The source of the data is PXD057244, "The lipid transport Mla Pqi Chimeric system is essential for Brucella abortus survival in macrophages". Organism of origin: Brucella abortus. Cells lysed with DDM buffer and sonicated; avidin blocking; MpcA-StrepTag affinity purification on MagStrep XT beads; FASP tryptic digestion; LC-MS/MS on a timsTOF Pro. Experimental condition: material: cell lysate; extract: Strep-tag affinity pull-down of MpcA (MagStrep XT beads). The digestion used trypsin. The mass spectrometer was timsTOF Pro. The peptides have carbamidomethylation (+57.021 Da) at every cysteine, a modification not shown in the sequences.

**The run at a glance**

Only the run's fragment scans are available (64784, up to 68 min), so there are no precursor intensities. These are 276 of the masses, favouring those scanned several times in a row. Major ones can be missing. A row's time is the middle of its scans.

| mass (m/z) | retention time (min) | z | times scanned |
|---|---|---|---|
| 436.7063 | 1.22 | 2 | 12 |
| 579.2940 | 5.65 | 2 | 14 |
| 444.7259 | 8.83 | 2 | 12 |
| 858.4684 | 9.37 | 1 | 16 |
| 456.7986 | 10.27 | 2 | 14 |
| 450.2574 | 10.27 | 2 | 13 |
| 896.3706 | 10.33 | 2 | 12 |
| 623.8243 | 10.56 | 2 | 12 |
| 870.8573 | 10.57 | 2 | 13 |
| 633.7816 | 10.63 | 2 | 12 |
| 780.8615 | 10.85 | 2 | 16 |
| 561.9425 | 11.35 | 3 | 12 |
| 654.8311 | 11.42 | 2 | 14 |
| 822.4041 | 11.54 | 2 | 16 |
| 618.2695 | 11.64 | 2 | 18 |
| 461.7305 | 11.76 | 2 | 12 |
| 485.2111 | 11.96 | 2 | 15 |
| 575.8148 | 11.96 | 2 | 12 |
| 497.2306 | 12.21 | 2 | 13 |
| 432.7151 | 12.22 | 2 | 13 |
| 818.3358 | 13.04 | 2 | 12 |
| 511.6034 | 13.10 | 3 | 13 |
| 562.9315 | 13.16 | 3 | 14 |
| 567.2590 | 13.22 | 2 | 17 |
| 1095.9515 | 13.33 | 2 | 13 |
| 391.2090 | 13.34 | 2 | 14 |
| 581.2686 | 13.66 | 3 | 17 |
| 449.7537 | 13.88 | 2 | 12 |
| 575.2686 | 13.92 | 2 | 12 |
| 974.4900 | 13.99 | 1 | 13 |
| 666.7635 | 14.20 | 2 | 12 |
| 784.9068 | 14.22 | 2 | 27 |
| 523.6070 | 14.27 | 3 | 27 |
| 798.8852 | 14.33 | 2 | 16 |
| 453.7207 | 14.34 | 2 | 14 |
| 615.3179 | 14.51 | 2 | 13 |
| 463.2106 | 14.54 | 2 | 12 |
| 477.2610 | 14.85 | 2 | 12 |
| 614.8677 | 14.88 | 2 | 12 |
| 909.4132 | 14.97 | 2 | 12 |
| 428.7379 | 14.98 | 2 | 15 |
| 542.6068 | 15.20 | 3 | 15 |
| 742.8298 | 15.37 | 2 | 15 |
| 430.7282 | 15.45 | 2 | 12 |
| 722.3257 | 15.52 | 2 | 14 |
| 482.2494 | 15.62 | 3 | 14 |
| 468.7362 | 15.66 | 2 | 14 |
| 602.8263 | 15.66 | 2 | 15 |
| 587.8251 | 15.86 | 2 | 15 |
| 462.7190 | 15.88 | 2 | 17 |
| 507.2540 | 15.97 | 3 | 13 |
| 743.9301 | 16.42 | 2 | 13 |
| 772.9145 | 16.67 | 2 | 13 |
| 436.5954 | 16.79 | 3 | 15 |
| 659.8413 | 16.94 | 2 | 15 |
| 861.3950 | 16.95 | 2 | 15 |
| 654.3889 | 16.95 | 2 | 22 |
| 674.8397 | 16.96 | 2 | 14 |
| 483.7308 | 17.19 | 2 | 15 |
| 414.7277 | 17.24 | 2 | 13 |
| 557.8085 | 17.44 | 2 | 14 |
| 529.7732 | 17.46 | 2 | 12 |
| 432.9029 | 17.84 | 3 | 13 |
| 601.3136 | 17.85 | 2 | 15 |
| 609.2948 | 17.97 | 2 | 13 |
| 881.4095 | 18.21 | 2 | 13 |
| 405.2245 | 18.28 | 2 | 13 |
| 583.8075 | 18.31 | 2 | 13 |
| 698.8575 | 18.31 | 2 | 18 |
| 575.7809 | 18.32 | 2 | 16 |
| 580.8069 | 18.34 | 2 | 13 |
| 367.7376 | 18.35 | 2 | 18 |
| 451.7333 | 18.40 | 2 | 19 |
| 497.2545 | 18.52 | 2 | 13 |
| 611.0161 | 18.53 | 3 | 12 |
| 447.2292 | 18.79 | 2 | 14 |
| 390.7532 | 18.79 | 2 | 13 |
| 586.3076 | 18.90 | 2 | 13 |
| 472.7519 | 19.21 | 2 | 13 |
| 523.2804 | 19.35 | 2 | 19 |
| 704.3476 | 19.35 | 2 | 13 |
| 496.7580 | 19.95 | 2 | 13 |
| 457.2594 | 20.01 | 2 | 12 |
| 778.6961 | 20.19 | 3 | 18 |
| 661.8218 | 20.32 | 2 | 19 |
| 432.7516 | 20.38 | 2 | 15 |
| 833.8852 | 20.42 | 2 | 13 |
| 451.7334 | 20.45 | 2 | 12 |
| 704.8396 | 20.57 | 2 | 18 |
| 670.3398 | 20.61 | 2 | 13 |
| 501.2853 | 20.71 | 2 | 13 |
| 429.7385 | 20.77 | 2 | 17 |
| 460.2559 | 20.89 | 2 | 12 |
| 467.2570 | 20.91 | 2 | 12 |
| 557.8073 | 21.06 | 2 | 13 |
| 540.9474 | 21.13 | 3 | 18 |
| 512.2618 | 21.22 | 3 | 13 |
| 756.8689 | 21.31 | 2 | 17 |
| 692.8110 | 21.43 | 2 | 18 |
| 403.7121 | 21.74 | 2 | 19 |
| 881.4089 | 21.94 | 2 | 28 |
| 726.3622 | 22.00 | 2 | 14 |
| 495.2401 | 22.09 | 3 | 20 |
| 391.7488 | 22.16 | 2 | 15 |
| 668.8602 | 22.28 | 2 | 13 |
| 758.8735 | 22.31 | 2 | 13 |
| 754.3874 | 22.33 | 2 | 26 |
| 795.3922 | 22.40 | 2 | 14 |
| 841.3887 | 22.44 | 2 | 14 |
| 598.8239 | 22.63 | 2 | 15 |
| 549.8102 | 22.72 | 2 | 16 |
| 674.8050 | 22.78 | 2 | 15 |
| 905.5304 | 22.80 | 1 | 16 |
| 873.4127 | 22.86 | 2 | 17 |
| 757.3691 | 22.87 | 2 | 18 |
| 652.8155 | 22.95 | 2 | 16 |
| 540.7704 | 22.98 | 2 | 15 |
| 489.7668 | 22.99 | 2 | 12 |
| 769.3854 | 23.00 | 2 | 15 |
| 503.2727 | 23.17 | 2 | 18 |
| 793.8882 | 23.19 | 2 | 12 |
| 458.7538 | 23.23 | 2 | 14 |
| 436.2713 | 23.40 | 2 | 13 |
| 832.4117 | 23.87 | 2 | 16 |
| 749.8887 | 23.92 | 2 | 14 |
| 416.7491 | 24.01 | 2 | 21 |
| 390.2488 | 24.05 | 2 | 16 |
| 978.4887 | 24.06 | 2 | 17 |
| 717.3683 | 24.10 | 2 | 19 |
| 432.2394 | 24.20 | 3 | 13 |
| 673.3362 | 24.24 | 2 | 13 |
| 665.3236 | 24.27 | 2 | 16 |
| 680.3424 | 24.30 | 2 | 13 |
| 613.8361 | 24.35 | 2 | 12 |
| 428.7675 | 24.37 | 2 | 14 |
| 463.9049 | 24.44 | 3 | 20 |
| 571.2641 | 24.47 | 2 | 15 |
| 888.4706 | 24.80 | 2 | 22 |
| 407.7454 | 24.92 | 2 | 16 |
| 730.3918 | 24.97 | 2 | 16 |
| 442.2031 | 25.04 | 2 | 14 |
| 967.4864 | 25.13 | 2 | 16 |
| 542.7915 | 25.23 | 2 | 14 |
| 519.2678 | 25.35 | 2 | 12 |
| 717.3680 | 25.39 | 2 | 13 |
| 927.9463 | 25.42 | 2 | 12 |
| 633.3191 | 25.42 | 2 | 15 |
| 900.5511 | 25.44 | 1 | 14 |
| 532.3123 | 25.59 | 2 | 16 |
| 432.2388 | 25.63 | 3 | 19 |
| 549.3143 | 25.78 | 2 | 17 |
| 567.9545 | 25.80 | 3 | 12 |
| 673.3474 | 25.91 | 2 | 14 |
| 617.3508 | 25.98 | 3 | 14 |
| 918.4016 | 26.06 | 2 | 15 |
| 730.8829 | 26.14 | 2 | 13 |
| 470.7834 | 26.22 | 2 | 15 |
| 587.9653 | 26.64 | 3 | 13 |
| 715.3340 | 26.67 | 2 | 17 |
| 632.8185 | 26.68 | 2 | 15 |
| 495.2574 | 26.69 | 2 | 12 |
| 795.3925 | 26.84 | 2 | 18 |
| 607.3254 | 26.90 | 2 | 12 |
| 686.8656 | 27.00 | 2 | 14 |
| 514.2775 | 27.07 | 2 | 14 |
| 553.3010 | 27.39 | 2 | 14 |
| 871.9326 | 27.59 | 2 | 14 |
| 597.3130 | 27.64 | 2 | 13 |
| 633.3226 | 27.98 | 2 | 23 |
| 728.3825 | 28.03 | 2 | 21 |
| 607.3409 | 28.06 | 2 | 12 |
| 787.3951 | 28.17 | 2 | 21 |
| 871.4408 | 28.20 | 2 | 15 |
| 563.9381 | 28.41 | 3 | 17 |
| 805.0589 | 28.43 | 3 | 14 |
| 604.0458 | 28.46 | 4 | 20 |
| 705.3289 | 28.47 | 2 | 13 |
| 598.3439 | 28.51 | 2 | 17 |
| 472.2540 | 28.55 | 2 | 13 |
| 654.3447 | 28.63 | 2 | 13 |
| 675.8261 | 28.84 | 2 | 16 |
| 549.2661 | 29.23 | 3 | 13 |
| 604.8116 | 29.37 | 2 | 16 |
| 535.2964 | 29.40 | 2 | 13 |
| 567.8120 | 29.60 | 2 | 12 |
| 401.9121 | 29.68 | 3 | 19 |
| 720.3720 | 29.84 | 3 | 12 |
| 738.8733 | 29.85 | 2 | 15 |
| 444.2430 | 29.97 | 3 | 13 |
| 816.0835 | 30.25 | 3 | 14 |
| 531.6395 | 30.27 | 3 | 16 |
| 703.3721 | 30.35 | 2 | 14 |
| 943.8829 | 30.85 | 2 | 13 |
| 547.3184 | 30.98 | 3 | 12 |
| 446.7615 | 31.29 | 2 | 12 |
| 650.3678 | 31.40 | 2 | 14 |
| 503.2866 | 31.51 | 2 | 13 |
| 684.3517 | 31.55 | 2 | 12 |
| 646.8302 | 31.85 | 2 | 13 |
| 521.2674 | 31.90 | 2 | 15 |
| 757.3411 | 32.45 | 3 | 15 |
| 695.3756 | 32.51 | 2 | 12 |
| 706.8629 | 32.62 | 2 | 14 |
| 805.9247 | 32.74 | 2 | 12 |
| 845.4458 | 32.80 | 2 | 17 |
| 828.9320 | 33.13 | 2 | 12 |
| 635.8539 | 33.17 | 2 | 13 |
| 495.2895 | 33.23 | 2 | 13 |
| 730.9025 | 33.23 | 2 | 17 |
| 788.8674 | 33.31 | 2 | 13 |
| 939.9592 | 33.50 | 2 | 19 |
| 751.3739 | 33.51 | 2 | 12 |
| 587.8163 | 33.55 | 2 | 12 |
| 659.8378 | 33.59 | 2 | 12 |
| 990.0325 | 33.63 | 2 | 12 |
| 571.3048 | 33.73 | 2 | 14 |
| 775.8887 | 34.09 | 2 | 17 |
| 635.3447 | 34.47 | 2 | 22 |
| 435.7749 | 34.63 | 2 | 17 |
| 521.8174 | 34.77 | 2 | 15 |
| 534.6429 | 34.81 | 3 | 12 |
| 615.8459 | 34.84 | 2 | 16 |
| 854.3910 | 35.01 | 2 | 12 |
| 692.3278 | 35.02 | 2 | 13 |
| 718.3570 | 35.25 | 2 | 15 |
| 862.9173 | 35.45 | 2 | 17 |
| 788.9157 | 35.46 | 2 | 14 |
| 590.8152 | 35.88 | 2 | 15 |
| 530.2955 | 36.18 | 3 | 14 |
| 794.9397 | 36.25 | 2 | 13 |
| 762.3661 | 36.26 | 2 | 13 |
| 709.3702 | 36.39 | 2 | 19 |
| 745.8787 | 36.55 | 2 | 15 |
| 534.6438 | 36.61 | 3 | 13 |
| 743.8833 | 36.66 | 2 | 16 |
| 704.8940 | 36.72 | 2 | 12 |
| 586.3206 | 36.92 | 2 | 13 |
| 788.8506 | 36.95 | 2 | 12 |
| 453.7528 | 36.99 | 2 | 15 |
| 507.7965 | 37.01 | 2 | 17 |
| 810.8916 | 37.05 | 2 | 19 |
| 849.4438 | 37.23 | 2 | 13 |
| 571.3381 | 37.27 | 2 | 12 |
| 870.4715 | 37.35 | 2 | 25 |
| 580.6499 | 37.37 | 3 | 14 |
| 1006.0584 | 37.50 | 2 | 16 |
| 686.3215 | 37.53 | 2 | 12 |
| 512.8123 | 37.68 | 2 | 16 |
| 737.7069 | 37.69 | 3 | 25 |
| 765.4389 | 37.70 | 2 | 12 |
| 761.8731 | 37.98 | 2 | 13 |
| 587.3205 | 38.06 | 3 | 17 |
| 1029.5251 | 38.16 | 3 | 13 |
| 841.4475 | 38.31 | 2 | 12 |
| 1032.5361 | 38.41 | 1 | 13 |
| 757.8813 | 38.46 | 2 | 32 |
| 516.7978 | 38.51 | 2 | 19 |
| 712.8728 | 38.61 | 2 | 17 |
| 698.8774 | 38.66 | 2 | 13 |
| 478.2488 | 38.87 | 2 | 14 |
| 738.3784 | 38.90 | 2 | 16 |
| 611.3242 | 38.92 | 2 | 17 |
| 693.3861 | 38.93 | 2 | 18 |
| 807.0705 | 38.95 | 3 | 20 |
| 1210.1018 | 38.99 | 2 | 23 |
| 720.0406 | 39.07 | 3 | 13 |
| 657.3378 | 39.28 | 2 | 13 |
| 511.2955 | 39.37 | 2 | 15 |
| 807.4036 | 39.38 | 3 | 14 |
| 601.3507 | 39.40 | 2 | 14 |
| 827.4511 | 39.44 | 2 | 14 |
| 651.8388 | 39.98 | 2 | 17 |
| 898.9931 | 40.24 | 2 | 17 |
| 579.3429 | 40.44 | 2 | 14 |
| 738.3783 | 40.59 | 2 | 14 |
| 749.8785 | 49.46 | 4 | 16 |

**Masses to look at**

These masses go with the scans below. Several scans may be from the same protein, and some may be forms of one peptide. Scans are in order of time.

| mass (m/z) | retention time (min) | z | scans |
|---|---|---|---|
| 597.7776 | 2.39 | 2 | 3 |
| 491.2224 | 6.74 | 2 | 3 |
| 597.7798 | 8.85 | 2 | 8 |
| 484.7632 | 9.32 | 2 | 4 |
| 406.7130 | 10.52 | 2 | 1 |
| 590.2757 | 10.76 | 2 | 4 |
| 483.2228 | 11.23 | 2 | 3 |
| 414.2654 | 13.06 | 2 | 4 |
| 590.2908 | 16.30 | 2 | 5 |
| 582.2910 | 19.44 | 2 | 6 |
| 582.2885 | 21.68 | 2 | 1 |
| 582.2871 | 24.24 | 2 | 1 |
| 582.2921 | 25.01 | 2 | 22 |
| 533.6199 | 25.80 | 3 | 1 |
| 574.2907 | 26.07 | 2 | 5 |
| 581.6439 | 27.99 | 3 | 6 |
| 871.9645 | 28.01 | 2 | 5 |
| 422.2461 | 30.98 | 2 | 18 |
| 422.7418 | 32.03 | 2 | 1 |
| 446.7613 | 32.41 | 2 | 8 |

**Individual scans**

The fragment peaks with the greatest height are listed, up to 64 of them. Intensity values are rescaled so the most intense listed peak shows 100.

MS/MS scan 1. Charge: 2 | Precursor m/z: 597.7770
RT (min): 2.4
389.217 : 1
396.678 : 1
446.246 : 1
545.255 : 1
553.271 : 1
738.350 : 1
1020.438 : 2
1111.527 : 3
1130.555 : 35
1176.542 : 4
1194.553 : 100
Fragment matches: 389.217 [y3], 738.350 [y6], 1020.438 [b9], 1194.553 [parent]
Candidate: GRNETTM[+15.9949]VDR (prob. 0.90)

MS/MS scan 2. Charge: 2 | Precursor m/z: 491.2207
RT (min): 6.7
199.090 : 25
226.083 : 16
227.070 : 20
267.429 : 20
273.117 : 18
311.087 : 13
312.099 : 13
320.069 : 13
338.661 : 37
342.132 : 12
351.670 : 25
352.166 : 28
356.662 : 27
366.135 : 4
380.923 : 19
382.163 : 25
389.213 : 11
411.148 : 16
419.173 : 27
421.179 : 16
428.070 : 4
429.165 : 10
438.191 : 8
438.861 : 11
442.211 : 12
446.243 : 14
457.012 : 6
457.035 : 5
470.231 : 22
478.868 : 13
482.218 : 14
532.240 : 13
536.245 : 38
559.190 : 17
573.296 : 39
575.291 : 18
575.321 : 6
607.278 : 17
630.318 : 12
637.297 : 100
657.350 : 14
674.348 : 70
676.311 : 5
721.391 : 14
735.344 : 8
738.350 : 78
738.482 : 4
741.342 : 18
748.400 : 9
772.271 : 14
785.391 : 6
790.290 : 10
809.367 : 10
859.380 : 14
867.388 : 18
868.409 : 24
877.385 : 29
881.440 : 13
Fragment matches: 389.213 [y3], 536.245 [y4], 637.297 [y5], 738.350 [y6], 867.388 [y7], 273.117 [y2-NH3], 573.296 [y5-CH4SO], 674.348 [y6-CH4SO], 226.083 [b2-H2O], 429.165 [b4-NH3], 790.290 [b7-NH3], 482.218 [parent-H2O++]
Candidate: NETTM[+15.9949]VDR (prob. 0.99)

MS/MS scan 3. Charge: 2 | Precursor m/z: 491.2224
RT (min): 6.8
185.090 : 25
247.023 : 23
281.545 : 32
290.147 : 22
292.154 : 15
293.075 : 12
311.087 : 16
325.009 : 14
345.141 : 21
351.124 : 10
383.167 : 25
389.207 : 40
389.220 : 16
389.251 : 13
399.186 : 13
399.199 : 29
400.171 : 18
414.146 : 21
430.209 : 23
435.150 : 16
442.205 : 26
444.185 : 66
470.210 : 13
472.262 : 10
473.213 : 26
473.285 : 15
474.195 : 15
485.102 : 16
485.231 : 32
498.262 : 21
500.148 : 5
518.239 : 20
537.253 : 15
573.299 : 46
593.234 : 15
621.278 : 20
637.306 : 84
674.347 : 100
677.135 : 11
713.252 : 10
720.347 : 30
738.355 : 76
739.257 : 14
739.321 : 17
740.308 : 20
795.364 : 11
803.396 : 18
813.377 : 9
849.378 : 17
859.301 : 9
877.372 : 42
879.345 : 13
The same precursor as scan 2 and at about the same time. Recurring here: that scan's y3, y5 and y6.
Fragment matches: 290.147 [y2], 389.220 [y3], 637.306 [y5], 738.355 [y6], 345.141 [b3], 593.234 [b5], 518.239 [y4-H2O], 720.347 [y6-H2O], 803.396 [y7-CH4SO], 849.378 [y7-H2O]
Candidate: NETTM[+15.9949]VDR (prob. 0.98)

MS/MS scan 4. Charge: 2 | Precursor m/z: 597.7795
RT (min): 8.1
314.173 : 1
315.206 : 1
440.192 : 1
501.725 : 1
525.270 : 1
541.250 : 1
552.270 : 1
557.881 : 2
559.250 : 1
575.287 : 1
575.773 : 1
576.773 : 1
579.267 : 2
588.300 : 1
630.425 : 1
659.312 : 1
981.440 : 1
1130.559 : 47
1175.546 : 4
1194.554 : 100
Fragment matches: 981.440 [y8], 659.312 [b6], 440.192 [b4-NH3], 501.725 [b9-H2O++], 1194.554 [parent]
Candidate: GRNETTM[+15.9949]VDR (prob. 0.60); another sequence or form (prob. 0.40)

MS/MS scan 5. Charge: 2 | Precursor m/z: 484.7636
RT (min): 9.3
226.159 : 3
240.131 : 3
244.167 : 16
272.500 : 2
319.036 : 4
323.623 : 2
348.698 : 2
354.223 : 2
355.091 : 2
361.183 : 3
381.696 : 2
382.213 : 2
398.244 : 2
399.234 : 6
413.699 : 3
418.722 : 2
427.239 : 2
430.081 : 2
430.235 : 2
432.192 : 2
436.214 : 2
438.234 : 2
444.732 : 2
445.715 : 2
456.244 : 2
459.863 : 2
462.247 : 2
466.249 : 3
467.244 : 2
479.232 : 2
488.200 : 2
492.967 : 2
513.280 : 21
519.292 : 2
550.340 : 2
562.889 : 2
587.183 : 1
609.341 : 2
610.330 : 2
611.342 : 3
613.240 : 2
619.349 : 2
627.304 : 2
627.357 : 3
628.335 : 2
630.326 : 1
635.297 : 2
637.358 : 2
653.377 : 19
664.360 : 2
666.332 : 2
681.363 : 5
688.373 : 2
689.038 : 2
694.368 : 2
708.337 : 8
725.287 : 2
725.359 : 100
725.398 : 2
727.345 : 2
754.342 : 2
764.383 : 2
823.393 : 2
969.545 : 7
Fragment matches: 244.167 [y2], 456.244 [y4], 399.234 [b3], 513.280 [b4], 610.330 [b5], 725.359 [b6], 438.234 [y4-H2O], 666.332 [y6-NH3], 382.213 [b3-NH3], 708.337 [b6-NH3]
Candidate: REINPDPK (prob. 0.98)

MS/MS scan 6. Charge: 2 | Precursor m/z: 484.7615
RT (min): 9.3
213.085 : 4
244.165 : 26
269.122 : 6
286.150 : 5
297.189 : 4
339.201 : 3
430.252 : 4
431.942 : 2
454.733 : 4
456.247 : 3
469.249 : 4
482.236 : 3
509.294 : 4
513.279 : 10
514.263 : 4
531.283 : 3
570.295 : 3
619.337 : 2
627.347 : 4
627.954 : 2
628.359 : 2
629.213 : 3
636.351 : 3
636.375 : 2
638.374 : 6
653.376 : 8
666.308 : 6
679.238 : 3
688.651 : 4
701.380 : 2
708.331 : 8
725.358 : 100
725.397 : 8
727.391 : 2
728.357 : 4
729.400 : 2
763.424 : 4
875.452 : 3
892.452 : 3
The same precursor as scan 5 and at about the same time. The peaks in common include that scan's b4, b6, y2 and y4.
Fragment matches: 244.165 [y2], 456.247 [y4], 570.295 [y5], 286.150 [b2], 513.279 [b4], 725.358 [b6], 269.122 [b2-NH3], 708.331 [b6-NH3]
Candidate: REINPDPK (prob. 0.99)

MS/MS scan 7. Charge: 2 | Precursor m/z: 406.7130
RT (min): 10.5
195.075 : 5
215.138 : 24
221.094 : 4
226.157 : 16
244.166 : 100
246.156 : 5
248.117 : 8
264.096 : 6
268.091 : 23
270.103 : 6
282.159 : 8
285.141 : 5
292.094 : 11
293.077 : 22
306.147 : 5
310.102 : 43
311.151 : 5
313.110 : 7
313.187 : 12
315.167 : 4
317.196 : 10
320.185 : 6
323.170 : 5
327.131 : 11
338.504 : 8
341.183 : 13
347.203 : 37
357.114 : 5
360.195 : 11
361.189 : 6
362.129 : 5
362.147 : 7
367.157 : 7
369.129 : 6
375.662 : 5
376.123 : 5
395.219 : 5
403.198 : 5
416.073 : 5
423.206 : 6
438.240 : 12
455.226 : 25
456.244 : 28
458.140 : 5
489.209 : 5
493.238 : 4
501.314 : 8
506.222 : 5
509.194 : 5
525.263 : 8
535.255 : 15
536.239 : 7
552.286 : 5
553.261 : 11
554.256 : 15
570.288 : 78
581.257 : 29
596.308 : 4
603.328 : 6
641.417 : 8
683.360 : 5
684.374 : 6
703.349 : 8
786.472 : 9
Against scan 6, the neutral mass is about 156.10 Da lighter. The peaks in common include scan 6's y2, y4 and y5.
Fragment matches: 244.166 [y2], 456.244 [y4], 570.288 [y5], 683.360 [y6], 226.157 [y2-H2O], 341.183 [y3-H2O], 438.240 [y4-H2O], 552.286 [y5-H2O], 553.261 [y5-NH3], 215.138 [a2], 327.131 [int(NPD)]
Candidate: EINPDPK (prob. 0.95)

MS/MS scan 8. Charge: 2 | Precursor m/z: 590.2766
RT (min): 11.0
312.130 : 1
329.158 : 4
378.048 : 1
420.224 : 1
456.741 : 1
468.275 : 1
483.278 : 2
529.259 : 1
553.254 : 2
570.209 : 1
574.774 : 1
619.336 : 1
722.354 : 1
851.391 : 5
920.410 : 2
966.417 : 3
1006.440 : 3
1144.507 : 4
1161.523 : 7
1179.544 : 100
Fragment matches: 722.354 [y6], 851.391 [y7], 966.417 [y8], 329.158 [b3], 553.254 [y9-NH3++], 312.130 [b3-NH3], 1179.544 [parent]
Candidate: GRN[+0.9840]ETTMVDR (prob. 0.85); another sequence or form (prob. 0.15)

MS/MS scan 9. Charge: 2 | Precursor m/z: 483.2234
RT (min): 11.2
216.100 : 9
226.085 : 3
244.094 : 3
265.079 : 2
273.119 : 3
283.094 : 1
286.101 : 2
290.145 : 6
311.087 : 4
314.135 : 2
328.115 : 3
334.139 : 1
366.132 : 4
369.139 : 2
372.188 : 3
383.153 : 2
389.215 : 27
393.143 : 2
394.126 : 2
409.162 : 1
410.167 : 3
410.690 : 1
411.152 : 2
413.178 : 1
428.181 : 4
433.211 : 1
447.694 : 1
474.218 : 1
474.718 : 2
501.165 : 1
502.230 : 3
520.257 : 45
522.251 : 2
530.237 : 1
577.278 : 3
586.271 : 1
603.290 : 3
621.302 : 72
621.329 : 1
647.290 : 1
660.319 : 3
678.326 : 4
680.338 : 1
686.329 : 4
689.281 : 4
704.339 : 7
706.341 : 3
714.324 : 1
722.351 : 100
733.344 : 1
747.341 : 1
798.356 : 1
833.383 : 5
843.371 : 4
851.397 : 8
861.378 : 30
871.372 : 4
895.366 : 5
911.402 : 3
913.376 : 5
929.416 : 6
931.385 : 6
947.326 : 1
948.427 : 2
Against scan 2, this peptide measures about 15.99 Da lighter. Shared peaks include scan 2's y3. Moved by the same mass: scan 2's y4 to 520.257, y5 to 621.302, y6 to 722.351, y7 to 851.397.
Fragment matches: 290.145 [y2], 389.215 [y3], 520.257 [y4], 621.302 [y5], 722.351 [y6], 851.397 [y7], 244.094 [b2], 273.119 [y2-NH3], 372.188 [y3-NH3], 603.290 [y5-H2O], 704.339 [y6-H2O], 833.383 [y7-H2O], 226.085 [b2-H2O], 328.115 [b3-NH3], 428.181 [b4-H2O], 216.100 [a2], 474.218 [parent-H2O++], 433.211 [int(TTMV)]
Candidate: NETTMVDR (prob. 0.99)

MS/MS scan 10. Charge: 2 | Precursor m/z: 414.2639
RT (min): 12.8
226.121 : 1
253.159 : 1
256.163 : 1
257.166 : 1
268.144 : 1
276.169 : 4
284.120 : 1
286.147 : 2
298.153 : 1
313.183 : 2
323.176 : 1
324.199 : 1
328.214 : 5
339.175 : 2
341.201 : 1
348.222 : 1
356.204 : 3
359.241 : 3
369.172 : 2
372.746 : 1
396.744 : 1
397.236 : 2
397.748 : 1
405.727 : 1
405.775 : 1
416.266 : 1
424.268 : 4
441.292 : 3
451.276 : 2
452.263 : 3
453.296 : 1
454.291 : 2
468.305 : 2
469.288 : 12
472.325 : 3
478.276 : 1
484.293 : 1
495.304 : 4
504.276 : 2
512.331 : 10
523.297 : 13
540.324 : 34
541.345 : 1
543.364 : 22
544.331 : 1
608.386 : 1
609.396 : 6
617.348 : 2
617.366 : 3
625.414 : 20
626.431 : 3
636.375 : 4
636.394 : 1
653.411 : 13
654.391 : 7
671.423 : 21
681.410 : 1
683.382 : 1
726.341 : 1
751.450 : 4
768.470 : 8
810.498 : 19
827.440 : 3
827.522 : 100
Fragment matches: 359.241 [y3], 472.325 [y4], 543.364 [y5], 671.423 [y6], 356.204 [b3], 469.288 [b4], 540.324 [b5], 653.411 [b6], 654.391 [y6-NH3], 268.144 [b2-NH3], 339.175 [b3-NH3], 451.276 [b4-H2O], 452.263 [b4-NH3], 523.297 [b5-NH3], 328.214 [a3], 441.292 [a4], 512.331 [a5], 625.414 [a6], 827.522 [parent]
Candidate: RQALAIR (prob. 0.99)

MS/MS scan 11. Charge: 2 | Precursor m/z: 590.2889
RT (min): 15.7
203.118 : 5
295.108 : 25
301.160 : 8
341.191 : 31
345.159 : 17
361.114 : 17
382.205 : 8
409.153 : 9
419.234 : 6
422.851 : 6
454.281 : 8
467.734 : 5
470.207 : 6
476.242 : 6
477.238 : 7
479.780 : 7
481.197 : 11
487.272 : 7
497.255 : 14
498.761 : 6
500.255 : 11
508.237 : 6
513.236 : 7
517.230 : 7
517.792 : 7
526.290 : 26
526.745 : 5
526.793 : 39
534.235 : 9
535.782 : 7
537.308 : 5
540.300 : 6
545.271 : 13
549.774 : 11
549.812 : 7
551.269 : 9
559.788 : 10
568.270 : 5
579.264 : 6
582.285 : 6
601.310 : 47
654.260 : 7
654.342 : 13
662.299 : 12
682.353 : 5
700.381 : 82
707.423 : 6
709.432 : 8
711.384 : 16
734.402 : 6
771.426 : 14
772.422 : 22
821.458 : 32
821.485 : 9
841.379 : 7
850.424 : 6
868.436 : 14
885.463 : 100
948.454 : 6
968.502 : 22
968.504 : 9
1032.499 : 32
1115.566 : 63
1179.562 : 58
Fragment matches: 341.191 [y3], 454.281 [y4], 601.310 [y5], 301.160 [y5++], 700.381 [y6], 771.426 [y7], 885.463 [y8], 1032.499 [y9], 295.108 [b2], 409.153 [b3], 579.264 [b5], 517.230 [b9++], 707.423 [y7-CH4SO], 821.458 [y8-CH4SO], 868.436 [y8-NH3], 968.502 [y9-CH4SO], 345.159 [b3-CH4SO], 662.299 [b6-CH4SO], 508.237 [b9-H2O++], 551.269 [a5], 1179.562 [parent], 497.255 [int(VM[+15.9949]LH)]
Candidate: FM[+15.9949]NAVM[+15.9949]LHGK (prob. 0.99)

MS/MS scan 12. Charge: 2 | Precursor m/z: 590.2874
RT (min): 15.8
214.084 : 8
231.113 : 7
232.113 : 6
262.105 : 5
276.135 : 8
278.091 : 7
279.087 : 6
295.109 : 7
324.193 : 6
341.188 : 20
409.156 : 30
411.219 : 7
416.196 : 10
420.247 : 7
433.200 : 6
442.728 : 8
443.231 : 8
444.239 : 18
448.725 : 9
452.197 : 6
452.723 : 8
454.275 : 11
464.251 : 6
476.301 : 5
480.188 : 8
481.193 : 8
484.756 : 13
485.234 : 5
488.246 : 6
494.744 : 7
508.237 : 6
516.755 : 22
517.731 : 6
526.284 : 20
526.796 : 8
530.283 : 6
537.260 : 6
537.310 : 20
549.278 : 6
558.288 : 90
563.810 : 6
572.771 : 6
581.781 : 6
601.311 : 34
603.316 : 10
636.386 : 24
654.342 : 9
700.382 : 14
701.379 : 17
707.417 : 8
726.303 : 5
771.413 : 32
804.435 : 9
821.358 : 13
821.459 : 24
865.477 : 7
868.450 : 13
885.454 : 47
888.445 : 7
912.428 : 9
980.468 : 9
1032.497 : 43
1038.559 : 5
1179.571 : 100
The same precursor as scan 11 and at about the same time. The peaks in common include scan 11's b3, y3, y4, y5, y6, y7, y8 and y9.
Fragment matches: 341.188 [y3], 454.275 [y4], 601.311 [y5], 700.382 [y6], 771.413 [y7], 885.454 [y8], 443.231 [y8++], 1032.497 [y9], 516.755 [y9++], 295.109 [b2], 409.156 [b3], 480.188 [b4], 726.303 [b6], 537.310 [y5-CH4SO], 707.417 [y7-CH4SO], 821.459 [y8-CH4SO], 508.237 [y9-NH3++], 231.113 [b2-CH4SO], 821.358 [b7-H2O], 452.197 [a4], 558.288 [parent-CH4SO++], 581.781 [parent-NH3++]
Candidate: FM[+15.9949]NAVM[+15.9949]LHGK (prob. 0.99)

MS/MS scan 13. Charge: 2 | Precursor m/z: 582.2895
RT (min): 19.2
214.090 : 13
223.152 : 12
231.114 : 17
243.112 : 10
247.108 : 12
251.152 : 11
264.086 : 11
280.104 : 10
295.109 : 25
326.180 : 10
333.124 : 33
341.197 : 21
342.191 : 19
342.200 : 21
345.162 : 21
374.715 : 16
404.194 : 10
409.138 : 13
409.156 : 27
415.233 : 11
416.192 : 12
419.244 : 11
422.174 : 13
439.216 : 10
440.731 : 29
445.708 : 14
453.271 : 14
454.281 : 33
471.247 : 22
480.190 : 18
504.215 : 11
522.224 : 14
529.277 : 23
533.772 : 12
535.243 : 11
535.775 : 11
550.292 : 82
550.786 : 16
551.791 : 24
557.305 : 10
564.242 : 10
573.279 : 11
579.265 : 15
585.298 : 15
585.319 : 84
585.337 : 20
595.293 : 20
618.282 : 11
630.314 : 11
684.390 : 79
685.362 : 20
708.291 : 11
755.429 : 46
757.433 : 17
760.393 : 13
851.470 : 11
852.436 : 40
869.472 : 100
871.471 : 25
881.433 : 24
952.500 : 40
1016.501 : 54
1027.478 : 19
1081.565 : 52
Against scan 12, the neutral mass is about 16.00 Da lighter. Recurring here: scan 12's b2, b3, b4, y3 and y4. Shifted by that mass: scan 12's y5 to 585.319, y6 to 684.390, y7 to 755.429, y8 to 869.472, y9 to 1016.501.
Fragment matches: 341.197 [y3], 454.281 [y4], 585.319 [y5], 684.390 [y6], 755.429 [y7], 869.472 [y8], 1016.501 [y9], 295.109 [b2], 409.156 [b3], 480.190 [b4], 579.265 [b5], 852.436 [y8-NH3], 231.114 [b2-CH4SO], 416.192 [b4-CH4SO], 550.292 [parent-CH4SO++], 573.279 [parent-H2O++], 333.124 [int(M[+15.9949]NA)], 439.216 [int(MLHG)]
Candidate: FM[+15.9949]NAVMLHGK (prob. 0.99)

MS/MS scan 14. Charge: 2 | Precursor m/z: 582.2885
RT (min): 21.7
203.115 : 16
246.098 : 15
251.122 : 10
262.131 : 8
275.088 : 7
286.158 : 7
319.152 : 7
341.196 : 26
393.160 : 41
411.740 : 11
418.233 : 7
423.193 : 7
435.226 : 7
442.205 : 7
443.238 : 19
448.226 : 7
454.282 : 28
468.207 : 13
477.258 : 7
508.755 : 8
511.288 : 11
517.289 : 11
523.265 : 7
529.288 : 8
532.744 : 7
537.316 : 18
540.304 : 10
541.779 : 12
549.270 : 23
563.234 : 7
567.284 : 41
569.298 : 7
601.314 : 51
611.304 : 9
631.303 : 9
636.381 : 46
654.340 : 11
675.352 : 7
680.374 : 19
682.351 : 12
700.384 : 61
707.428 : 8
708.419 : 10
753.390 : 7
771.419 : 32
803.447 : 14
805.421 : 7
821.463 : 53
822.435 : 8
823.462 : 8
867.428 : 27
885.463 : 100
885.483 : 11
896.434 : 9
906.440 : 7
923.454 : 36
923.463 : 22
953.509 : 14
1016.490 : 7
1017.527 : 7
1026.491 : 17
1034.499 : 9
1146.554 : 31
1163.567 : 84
Against scan 12, this peptide measures about 16.00 Da lighter. Recurring here: that scan's y3, y4, y5, y6, y7, y8 and y8++. Moved by the same mass, divided by the ion's charge: scan 12's b3 to 393.160, y9++ to 508.755.
Fragment matches: 341.196 [y3], 454.282 [y4], 601.314 [y5], 700.384 [y6], 771.419 [y7], 885.463 [y8], 443.238 [y8++], 508.755 [y9++], 393.160 [b3], 537.316 [y5-CH4SO], 636.381 [y6-CH4SO], 821.463 [y8-CH4SO], 251.122 [a2], 1163.567 [parent]
Candidate: FMNAVM[+15.9949]LHGK (prob. 0.99)

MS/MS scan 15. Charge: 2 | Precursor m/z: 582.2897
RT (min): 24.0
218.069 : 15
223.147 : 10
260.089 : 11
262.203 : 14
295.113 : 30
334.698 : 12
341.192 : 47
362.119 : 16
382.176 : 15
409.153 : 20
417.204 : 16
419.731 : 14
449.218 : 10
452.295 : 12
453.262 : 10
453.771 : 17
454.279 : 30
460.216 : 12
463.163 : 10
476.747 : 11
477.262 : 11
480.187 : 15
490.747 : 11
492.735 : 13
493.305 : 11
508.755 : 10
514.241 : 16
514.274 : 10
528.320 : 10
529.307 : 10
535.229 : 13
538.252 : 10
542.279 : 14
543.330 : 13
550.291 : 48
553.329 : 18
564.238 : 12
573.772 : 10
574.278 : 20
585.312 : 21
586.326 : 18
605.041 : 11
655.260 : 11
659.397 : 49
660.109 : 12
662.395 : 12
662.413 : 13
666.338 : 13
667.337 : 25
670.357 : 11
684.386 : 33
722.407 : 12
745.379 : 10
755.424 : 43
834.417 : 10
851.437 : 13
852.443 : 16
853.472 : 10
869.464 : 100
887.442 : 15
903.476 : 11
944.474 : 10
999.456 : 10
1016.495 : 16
Same precursor as scan 13, but 5 min later. Recurring here: scan 13's b4, y3, y4, y5, y6, y7, y8 and y9.
Fragment matches: 341.192 [y3], 454.279 [y4], 585.312 [y5], 684.386 [y6], 755.424 [y7], 869.464 [y8], 1016.495 [y9], 508.755 [y9++], 295.113 [b2], 409.153 [b3], 480.187 [b4], 852.443 [y8-NH3], 463.163 [b4-NH3], 999.456 [b9-H2O], 550.291 [parent-CH4SO++], 573.772 [parent-NH3++]
Candidate: FM[+15.9949]NAVMLHGK (prob. 0.99)

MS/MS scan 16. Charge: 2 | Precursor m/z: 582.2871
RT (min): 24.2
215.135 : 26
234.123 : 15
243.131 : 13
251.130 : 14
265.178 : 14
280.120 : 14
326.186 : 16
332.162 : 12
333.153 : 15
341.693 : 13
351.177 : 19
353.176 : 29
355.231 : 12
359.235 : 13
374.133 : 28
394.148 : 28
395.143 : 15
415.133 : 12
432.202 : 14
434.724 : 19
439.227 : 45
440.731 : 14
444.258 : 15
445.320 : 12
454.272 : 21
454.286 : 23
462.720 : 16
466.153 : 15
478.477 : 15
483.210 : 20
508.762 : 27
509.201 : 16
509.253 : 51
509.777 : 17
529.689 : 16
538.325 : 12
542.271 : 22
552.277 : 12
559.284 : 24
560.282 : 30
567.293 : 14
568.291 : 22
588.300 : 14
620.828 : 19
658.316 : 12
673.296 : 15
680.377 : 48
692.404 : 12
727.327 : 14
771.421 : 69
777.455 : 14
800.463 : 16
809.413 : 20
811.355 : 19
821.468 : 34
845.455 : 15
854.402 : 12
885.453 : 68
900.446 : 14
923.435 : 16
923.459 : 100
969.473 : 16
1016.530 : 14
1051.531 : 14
Same precursor as scan 14, but 3 min later. Recurring here: that scan's y4, y7, y8 and y9++.
Fragment matches: 454.272 [y4], 771.421 [y7], 885.453 [y8], 508.762 [y9++], 821.468 [y8-CH4SO], 434.724 [y8-NH3++]
Candidate: FMNAVM[+15.9949]LHGK (prob. 0.90)

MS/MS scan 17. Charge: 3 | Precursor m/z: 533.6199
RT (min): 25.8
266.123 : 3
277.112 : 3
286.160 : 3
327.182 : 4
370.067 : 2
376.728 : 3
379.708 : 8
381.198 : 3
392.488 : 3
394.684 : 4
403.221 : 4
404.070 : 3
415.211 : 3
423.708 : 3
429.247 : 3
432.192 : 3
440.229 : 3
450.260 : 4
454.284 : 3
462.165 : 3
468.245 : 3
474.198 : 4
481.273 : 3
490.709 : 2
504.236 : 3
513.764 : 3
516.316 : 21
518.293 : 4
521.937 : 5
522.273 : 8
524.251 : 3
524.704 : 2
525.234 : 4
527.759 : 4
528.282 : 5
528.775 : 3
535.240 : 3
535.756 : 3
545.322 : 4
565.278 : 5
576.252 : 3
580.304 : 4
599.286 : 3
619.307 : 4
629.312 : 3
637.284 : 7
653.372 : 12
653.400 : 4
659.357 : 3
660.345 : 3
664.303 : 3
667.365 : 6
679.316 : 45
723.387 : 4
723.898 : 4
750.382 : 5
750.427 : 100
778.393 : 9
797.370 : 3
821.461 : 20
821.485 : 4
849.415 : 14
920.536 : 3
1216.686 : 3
Fragment matches: 516.316 [y4], 653.372 [y5], 750.427 [y6], 821.461 [y7], 920.536 [y8], 667.365 [y12++], 266.123 [b2], 565.278 [b5], 679.316 [b6], 778.393 [b7], 849.415 [b8]
Candidate: HQALDNVAPHIEVR (prob. 0.99)

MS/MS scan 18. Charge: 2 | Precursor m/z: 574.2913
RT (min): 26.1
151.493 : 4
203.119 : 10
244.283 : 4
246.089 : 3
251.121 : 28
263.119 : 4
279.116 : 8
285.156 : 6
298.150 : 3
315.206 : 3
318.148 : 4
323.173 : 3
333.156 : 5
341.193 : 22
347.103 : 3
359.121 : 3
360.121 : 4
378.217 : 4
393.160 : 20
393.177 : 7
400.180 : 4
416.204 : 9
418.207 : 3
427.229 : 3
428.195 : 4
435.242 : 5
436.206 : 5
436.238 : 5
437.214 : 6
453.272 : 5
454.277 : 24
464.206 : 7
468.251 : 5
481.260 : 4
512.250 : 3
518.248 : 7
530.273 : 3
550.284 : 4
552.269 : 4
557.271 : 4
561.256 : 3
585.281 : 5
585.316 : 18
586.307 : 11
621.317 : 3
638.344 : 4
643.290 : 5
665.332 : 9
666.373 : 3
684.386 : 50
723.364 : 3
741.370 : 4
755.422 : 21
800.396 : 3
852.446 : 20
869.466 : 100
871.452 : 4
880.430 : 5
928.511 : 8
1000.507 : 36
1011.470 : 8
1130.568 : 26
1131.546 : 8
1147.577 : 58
Relative to scan 16, this peptide measures about 15.99 Da lighter. The peaks in common include scan 16's y4. Shifted by that mass: scan 16's y7 to 755.422, y8 to 869.466.
Fragment matches: 341.193 [y3], 454.277 [y4], 585.316 [y5], 684.386 [y6], 755.422 [y7], 378.217 [y7++], 869.466 [y8], 1000.507 [y9], 279.116 [b2], 393.160 [b3], 852.446 [y8-NH3], 251.121 [a2], 1147.577 [parent], 246.089 [int(MN)], 285.156 [int(NAV)], 481.260 [int(VMLH)]
Candidate: FMNAVMLHGK (prob. 0.99)

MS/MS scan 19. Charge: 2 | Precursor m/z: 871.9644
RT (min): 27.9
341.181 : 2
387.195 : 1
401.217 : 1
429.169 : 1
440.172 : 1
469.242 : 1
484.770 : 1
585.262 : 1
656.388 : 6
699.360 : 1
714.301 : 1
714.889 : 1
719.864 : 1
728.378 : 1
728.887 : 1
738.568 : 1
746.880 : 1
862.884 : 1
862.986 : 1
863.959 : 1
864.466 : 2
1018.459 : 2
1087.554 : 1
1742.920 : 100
Fragment matches: 401.217 [y3], 656.388 [y5], 1087.554 [b11], 1742.920 [parent]
Candidate: VGGATYQVPVDVRPER (prob. 0.60); another sequence or form (prob. 0.40)

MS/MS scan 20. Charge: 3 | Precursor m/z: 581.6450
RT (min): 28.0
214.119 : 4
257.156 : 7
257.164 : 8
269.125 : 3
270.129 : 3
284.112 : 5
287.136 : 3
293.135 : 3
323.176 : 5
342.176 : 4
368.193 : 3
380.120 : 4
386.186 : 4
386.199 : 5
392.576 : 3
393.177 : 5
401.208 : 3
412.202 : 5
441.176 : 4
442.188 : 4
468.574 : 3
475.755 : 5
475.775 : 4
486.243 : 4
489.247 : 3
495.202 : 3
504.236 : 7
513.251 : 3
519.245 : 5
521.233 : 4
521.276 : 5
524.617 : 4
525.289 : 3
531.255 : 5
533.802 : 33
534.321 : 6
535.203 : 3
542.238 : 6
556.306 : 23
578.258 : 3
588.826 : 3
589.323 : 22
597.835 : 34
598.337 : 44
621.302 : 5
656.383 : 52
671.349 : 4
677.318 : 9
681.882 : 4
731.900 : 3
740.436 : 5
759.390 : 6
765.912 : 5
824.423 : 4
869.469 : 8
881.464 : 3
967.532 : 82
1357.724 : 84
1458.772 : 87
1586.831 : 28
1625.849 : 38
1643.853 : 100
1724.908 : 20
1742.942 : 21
Fragment matches: 656.383 [y5], 967.532 [y8], 533.802 [y9++], 597.835 [y10++], 1357.724 [y11], 1458.772 [y12], 1586.831 [y14], 1643.853 [y15], 214.119 [b3], 386.199 [b5], 287.136 [y2-NH3], 475.755 [y8-NH3++], 525.289 [y9-NH3++], 588.826 [y10-H2O++], 589.323 [y10-NH3++], 1625.849 [y15-H2O], 368.193 [b5-H2O], 531.255 [b6-H2O], 393.177 [int(TYQ)], 598.337 [y10++ iso1]
Candidate: VGGATYQVPVDVRPER (prob. 0.99)

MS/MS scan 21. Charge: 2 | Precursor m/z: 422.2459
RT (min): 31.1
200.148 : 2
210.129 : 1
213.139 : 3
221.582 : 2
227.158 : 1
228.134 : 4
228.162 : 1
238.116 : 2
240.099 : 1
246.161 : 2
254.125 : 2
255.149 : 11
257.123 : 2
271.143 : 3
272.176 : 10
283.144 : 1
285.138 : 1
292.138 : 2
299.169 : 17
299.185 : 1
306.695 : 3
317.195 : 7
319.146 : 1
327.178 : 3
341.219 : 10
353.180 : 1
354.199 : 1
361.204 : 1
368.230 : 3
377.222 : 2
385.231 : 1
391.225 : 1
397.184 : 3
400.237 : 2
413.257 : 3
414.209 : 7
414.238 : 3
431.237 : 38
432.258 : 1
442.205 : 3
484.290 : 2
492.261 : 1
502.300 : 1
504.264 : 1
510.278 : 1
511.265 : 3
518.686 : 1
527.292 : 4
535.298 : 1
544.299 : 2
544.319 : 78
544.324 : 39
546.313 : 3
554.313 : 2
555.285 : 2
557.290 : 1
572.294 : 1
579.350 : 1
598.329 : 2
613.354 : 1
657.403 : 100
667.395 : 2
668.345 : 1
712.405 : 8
Fragment matches: 246.161 [y2], 317.195 [y3], 431.237 [y4], 544.319 [y5], 657.403 [y6], 413.257 [b3], 527.292 [b4], 598.329 [b5], 299.185 [y3-H2O], 414.209 [y4-NH3], 510.278 [b4-NH3], 272.176 [a2], 228.134 [int(IN)], 257.123 [int(NAA)], 299.169 [int(INA)], 341.219 [int(LIN)]
Candidate: WLINAAR (prob. 0.99)

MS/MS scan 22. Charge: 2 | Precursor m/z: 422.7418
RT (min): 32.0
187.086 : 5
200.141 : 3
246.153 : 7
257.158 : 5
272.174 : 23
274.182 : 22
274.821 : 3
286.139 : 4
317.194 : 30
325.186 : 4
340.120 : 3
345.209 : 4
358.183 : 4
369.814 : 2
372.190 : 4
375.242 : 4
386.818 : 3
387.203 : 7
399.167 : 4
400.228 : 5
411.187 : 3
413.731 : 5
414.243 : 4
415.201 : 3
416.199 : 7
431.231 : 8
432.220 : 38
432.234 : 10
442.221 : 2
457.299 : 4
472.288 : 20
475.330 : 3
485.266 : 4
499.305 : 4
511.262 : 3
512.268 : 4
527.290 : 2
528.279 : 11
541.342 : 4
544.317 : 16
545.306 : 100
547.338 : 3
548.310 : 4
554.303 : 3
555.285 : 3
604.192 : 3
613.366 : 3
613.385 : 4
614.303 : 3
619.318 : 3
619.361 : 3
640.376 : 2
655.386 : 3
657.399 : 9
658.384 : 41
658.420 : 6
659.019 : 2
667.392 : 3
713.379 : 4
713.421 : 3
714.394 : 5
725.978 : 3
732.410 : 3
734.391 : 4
Relative to scan 21, the neutral mass is about 0.99 Da heavier. Shared peaks include that scan's y2 and y3. Shifted by that mass: that scan's b4 to 528.279, y4 to 432.220, y5 to 545.306, y6 to 658.384.
Fragment matches: 246.153 [y2], 317.194 [y3], 432.220 [y4], 545.306 [y5], 658.384 [y6], 528.279 [b4], 415.201 [y4-NH3], 511.262 [b4-NH3], 272.174 [a2], 413.731 [parent-H2O++]
Candidate: WLIN[+0.9840]AAR (prob. 0.90)

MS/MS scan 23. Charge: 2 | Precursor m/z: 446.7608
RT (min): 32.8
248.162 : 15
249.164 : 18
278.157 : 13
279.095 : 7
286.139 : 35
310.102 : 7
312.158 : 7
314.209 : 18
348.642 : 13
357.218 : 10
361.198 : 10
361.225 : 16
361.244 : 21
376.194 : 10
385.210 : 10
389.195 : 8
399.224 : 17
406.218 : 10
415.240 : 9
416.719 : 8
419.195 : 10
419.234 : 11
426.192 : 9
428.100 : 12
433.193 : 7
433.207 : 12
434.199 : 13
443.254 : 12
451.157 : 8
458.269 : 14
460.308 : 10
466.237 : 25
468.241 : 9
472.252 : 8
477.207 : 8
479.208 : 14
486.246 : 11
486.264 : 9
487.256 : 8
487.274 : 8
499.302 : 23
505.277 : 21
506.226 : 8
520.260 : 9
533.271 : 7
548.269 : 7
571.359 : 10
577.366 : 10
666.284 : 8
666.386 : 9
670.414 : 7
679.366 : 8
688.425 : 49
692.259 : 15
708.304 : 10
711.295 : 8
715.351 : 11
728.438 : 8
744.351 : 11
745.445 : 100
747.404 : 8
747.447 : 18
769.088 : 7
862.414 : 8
Fragment matches: 248.162 [y2], 361.244 [y3], 460.308 [y4], 688.425 [y6], 745.445 [y7], 433.207 [b4], 670.414 [y6-H2O], 286.139 [int(GDL)], 314.209 [int(VIT)], 385.210 [int(GDLV)]
Candidate: FGDLVITK (prob. 0.99)

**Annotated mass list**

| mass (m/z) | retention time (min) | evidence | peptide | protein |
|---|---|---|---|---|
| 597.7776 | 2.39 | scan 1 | GRNETTM[+15.9949]VDR | rpsG |
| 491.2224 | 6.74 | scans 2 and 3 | NETTM[+15.9949]VDR | rpsG |
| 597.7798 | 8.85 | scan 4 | GRNETTM[+15.9949]VDR (uncertain) | rpsG, if the peptide is right |
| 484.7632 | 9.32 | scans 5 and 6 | REINPDPK | rpsG |
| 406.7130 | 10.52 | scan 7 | EINPDPK | rpsG |
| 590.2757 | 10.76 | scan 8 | GRN[+0.9840]ETTMVDR | rpsG |
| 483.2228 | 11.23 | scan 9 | NETTMVDR | rpsG |
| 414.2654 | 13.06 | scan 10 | RQALAIR | rpsG |
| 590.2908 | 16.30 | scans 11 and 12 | FM[+15.9949]NAVM[+15.9949]LHGK | rpsG |
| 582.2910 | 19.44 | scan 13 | FM[+15.9949]NAVMLHGK | rpsG |
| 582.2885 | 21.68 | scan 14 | FMNAVM[+15.9949]LHGK | rpsG |
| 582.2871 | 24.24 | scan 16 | FMNAVM[+15.9949]LHGK | rpsG |
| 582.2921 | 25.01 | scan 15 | FM[+15.9949]NAVMLHGK | rpsG |
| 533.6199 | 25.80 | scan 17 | HQALDNVAPHIEVR | rpsG |
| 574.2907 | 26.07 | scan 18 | FMNAVMLHGK | rpsG |
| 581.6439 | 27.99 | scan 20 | VGGATYQVPVDVRPER | rpsG |
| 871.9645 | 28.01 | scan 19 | VGGATYQVPVDVRPER (uncertain) | rpsG, if the peptide is right |
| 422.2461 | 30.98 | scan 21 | WLINAAR | rpsG |
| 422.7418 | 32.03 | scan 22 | WLIN[+0.9840]AAR | rpsG |
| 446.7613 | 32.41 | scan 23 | FGDLVITK | rpsG |

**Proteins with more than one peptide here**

- Scans 1, 2, 3, 5, 6, 7, 8, 9, 10, 11, 12, 13, 14, 15, 16, 17, 18, 20, 21, 22 and 23: 10 peptides of Small ribosomal subunit protein uS7 (rpsG, Q57CQ4). These scans cover residues 10-35, 63-76 and 80-119 of its 156 residues. Scans 4 and 19 may belong here too.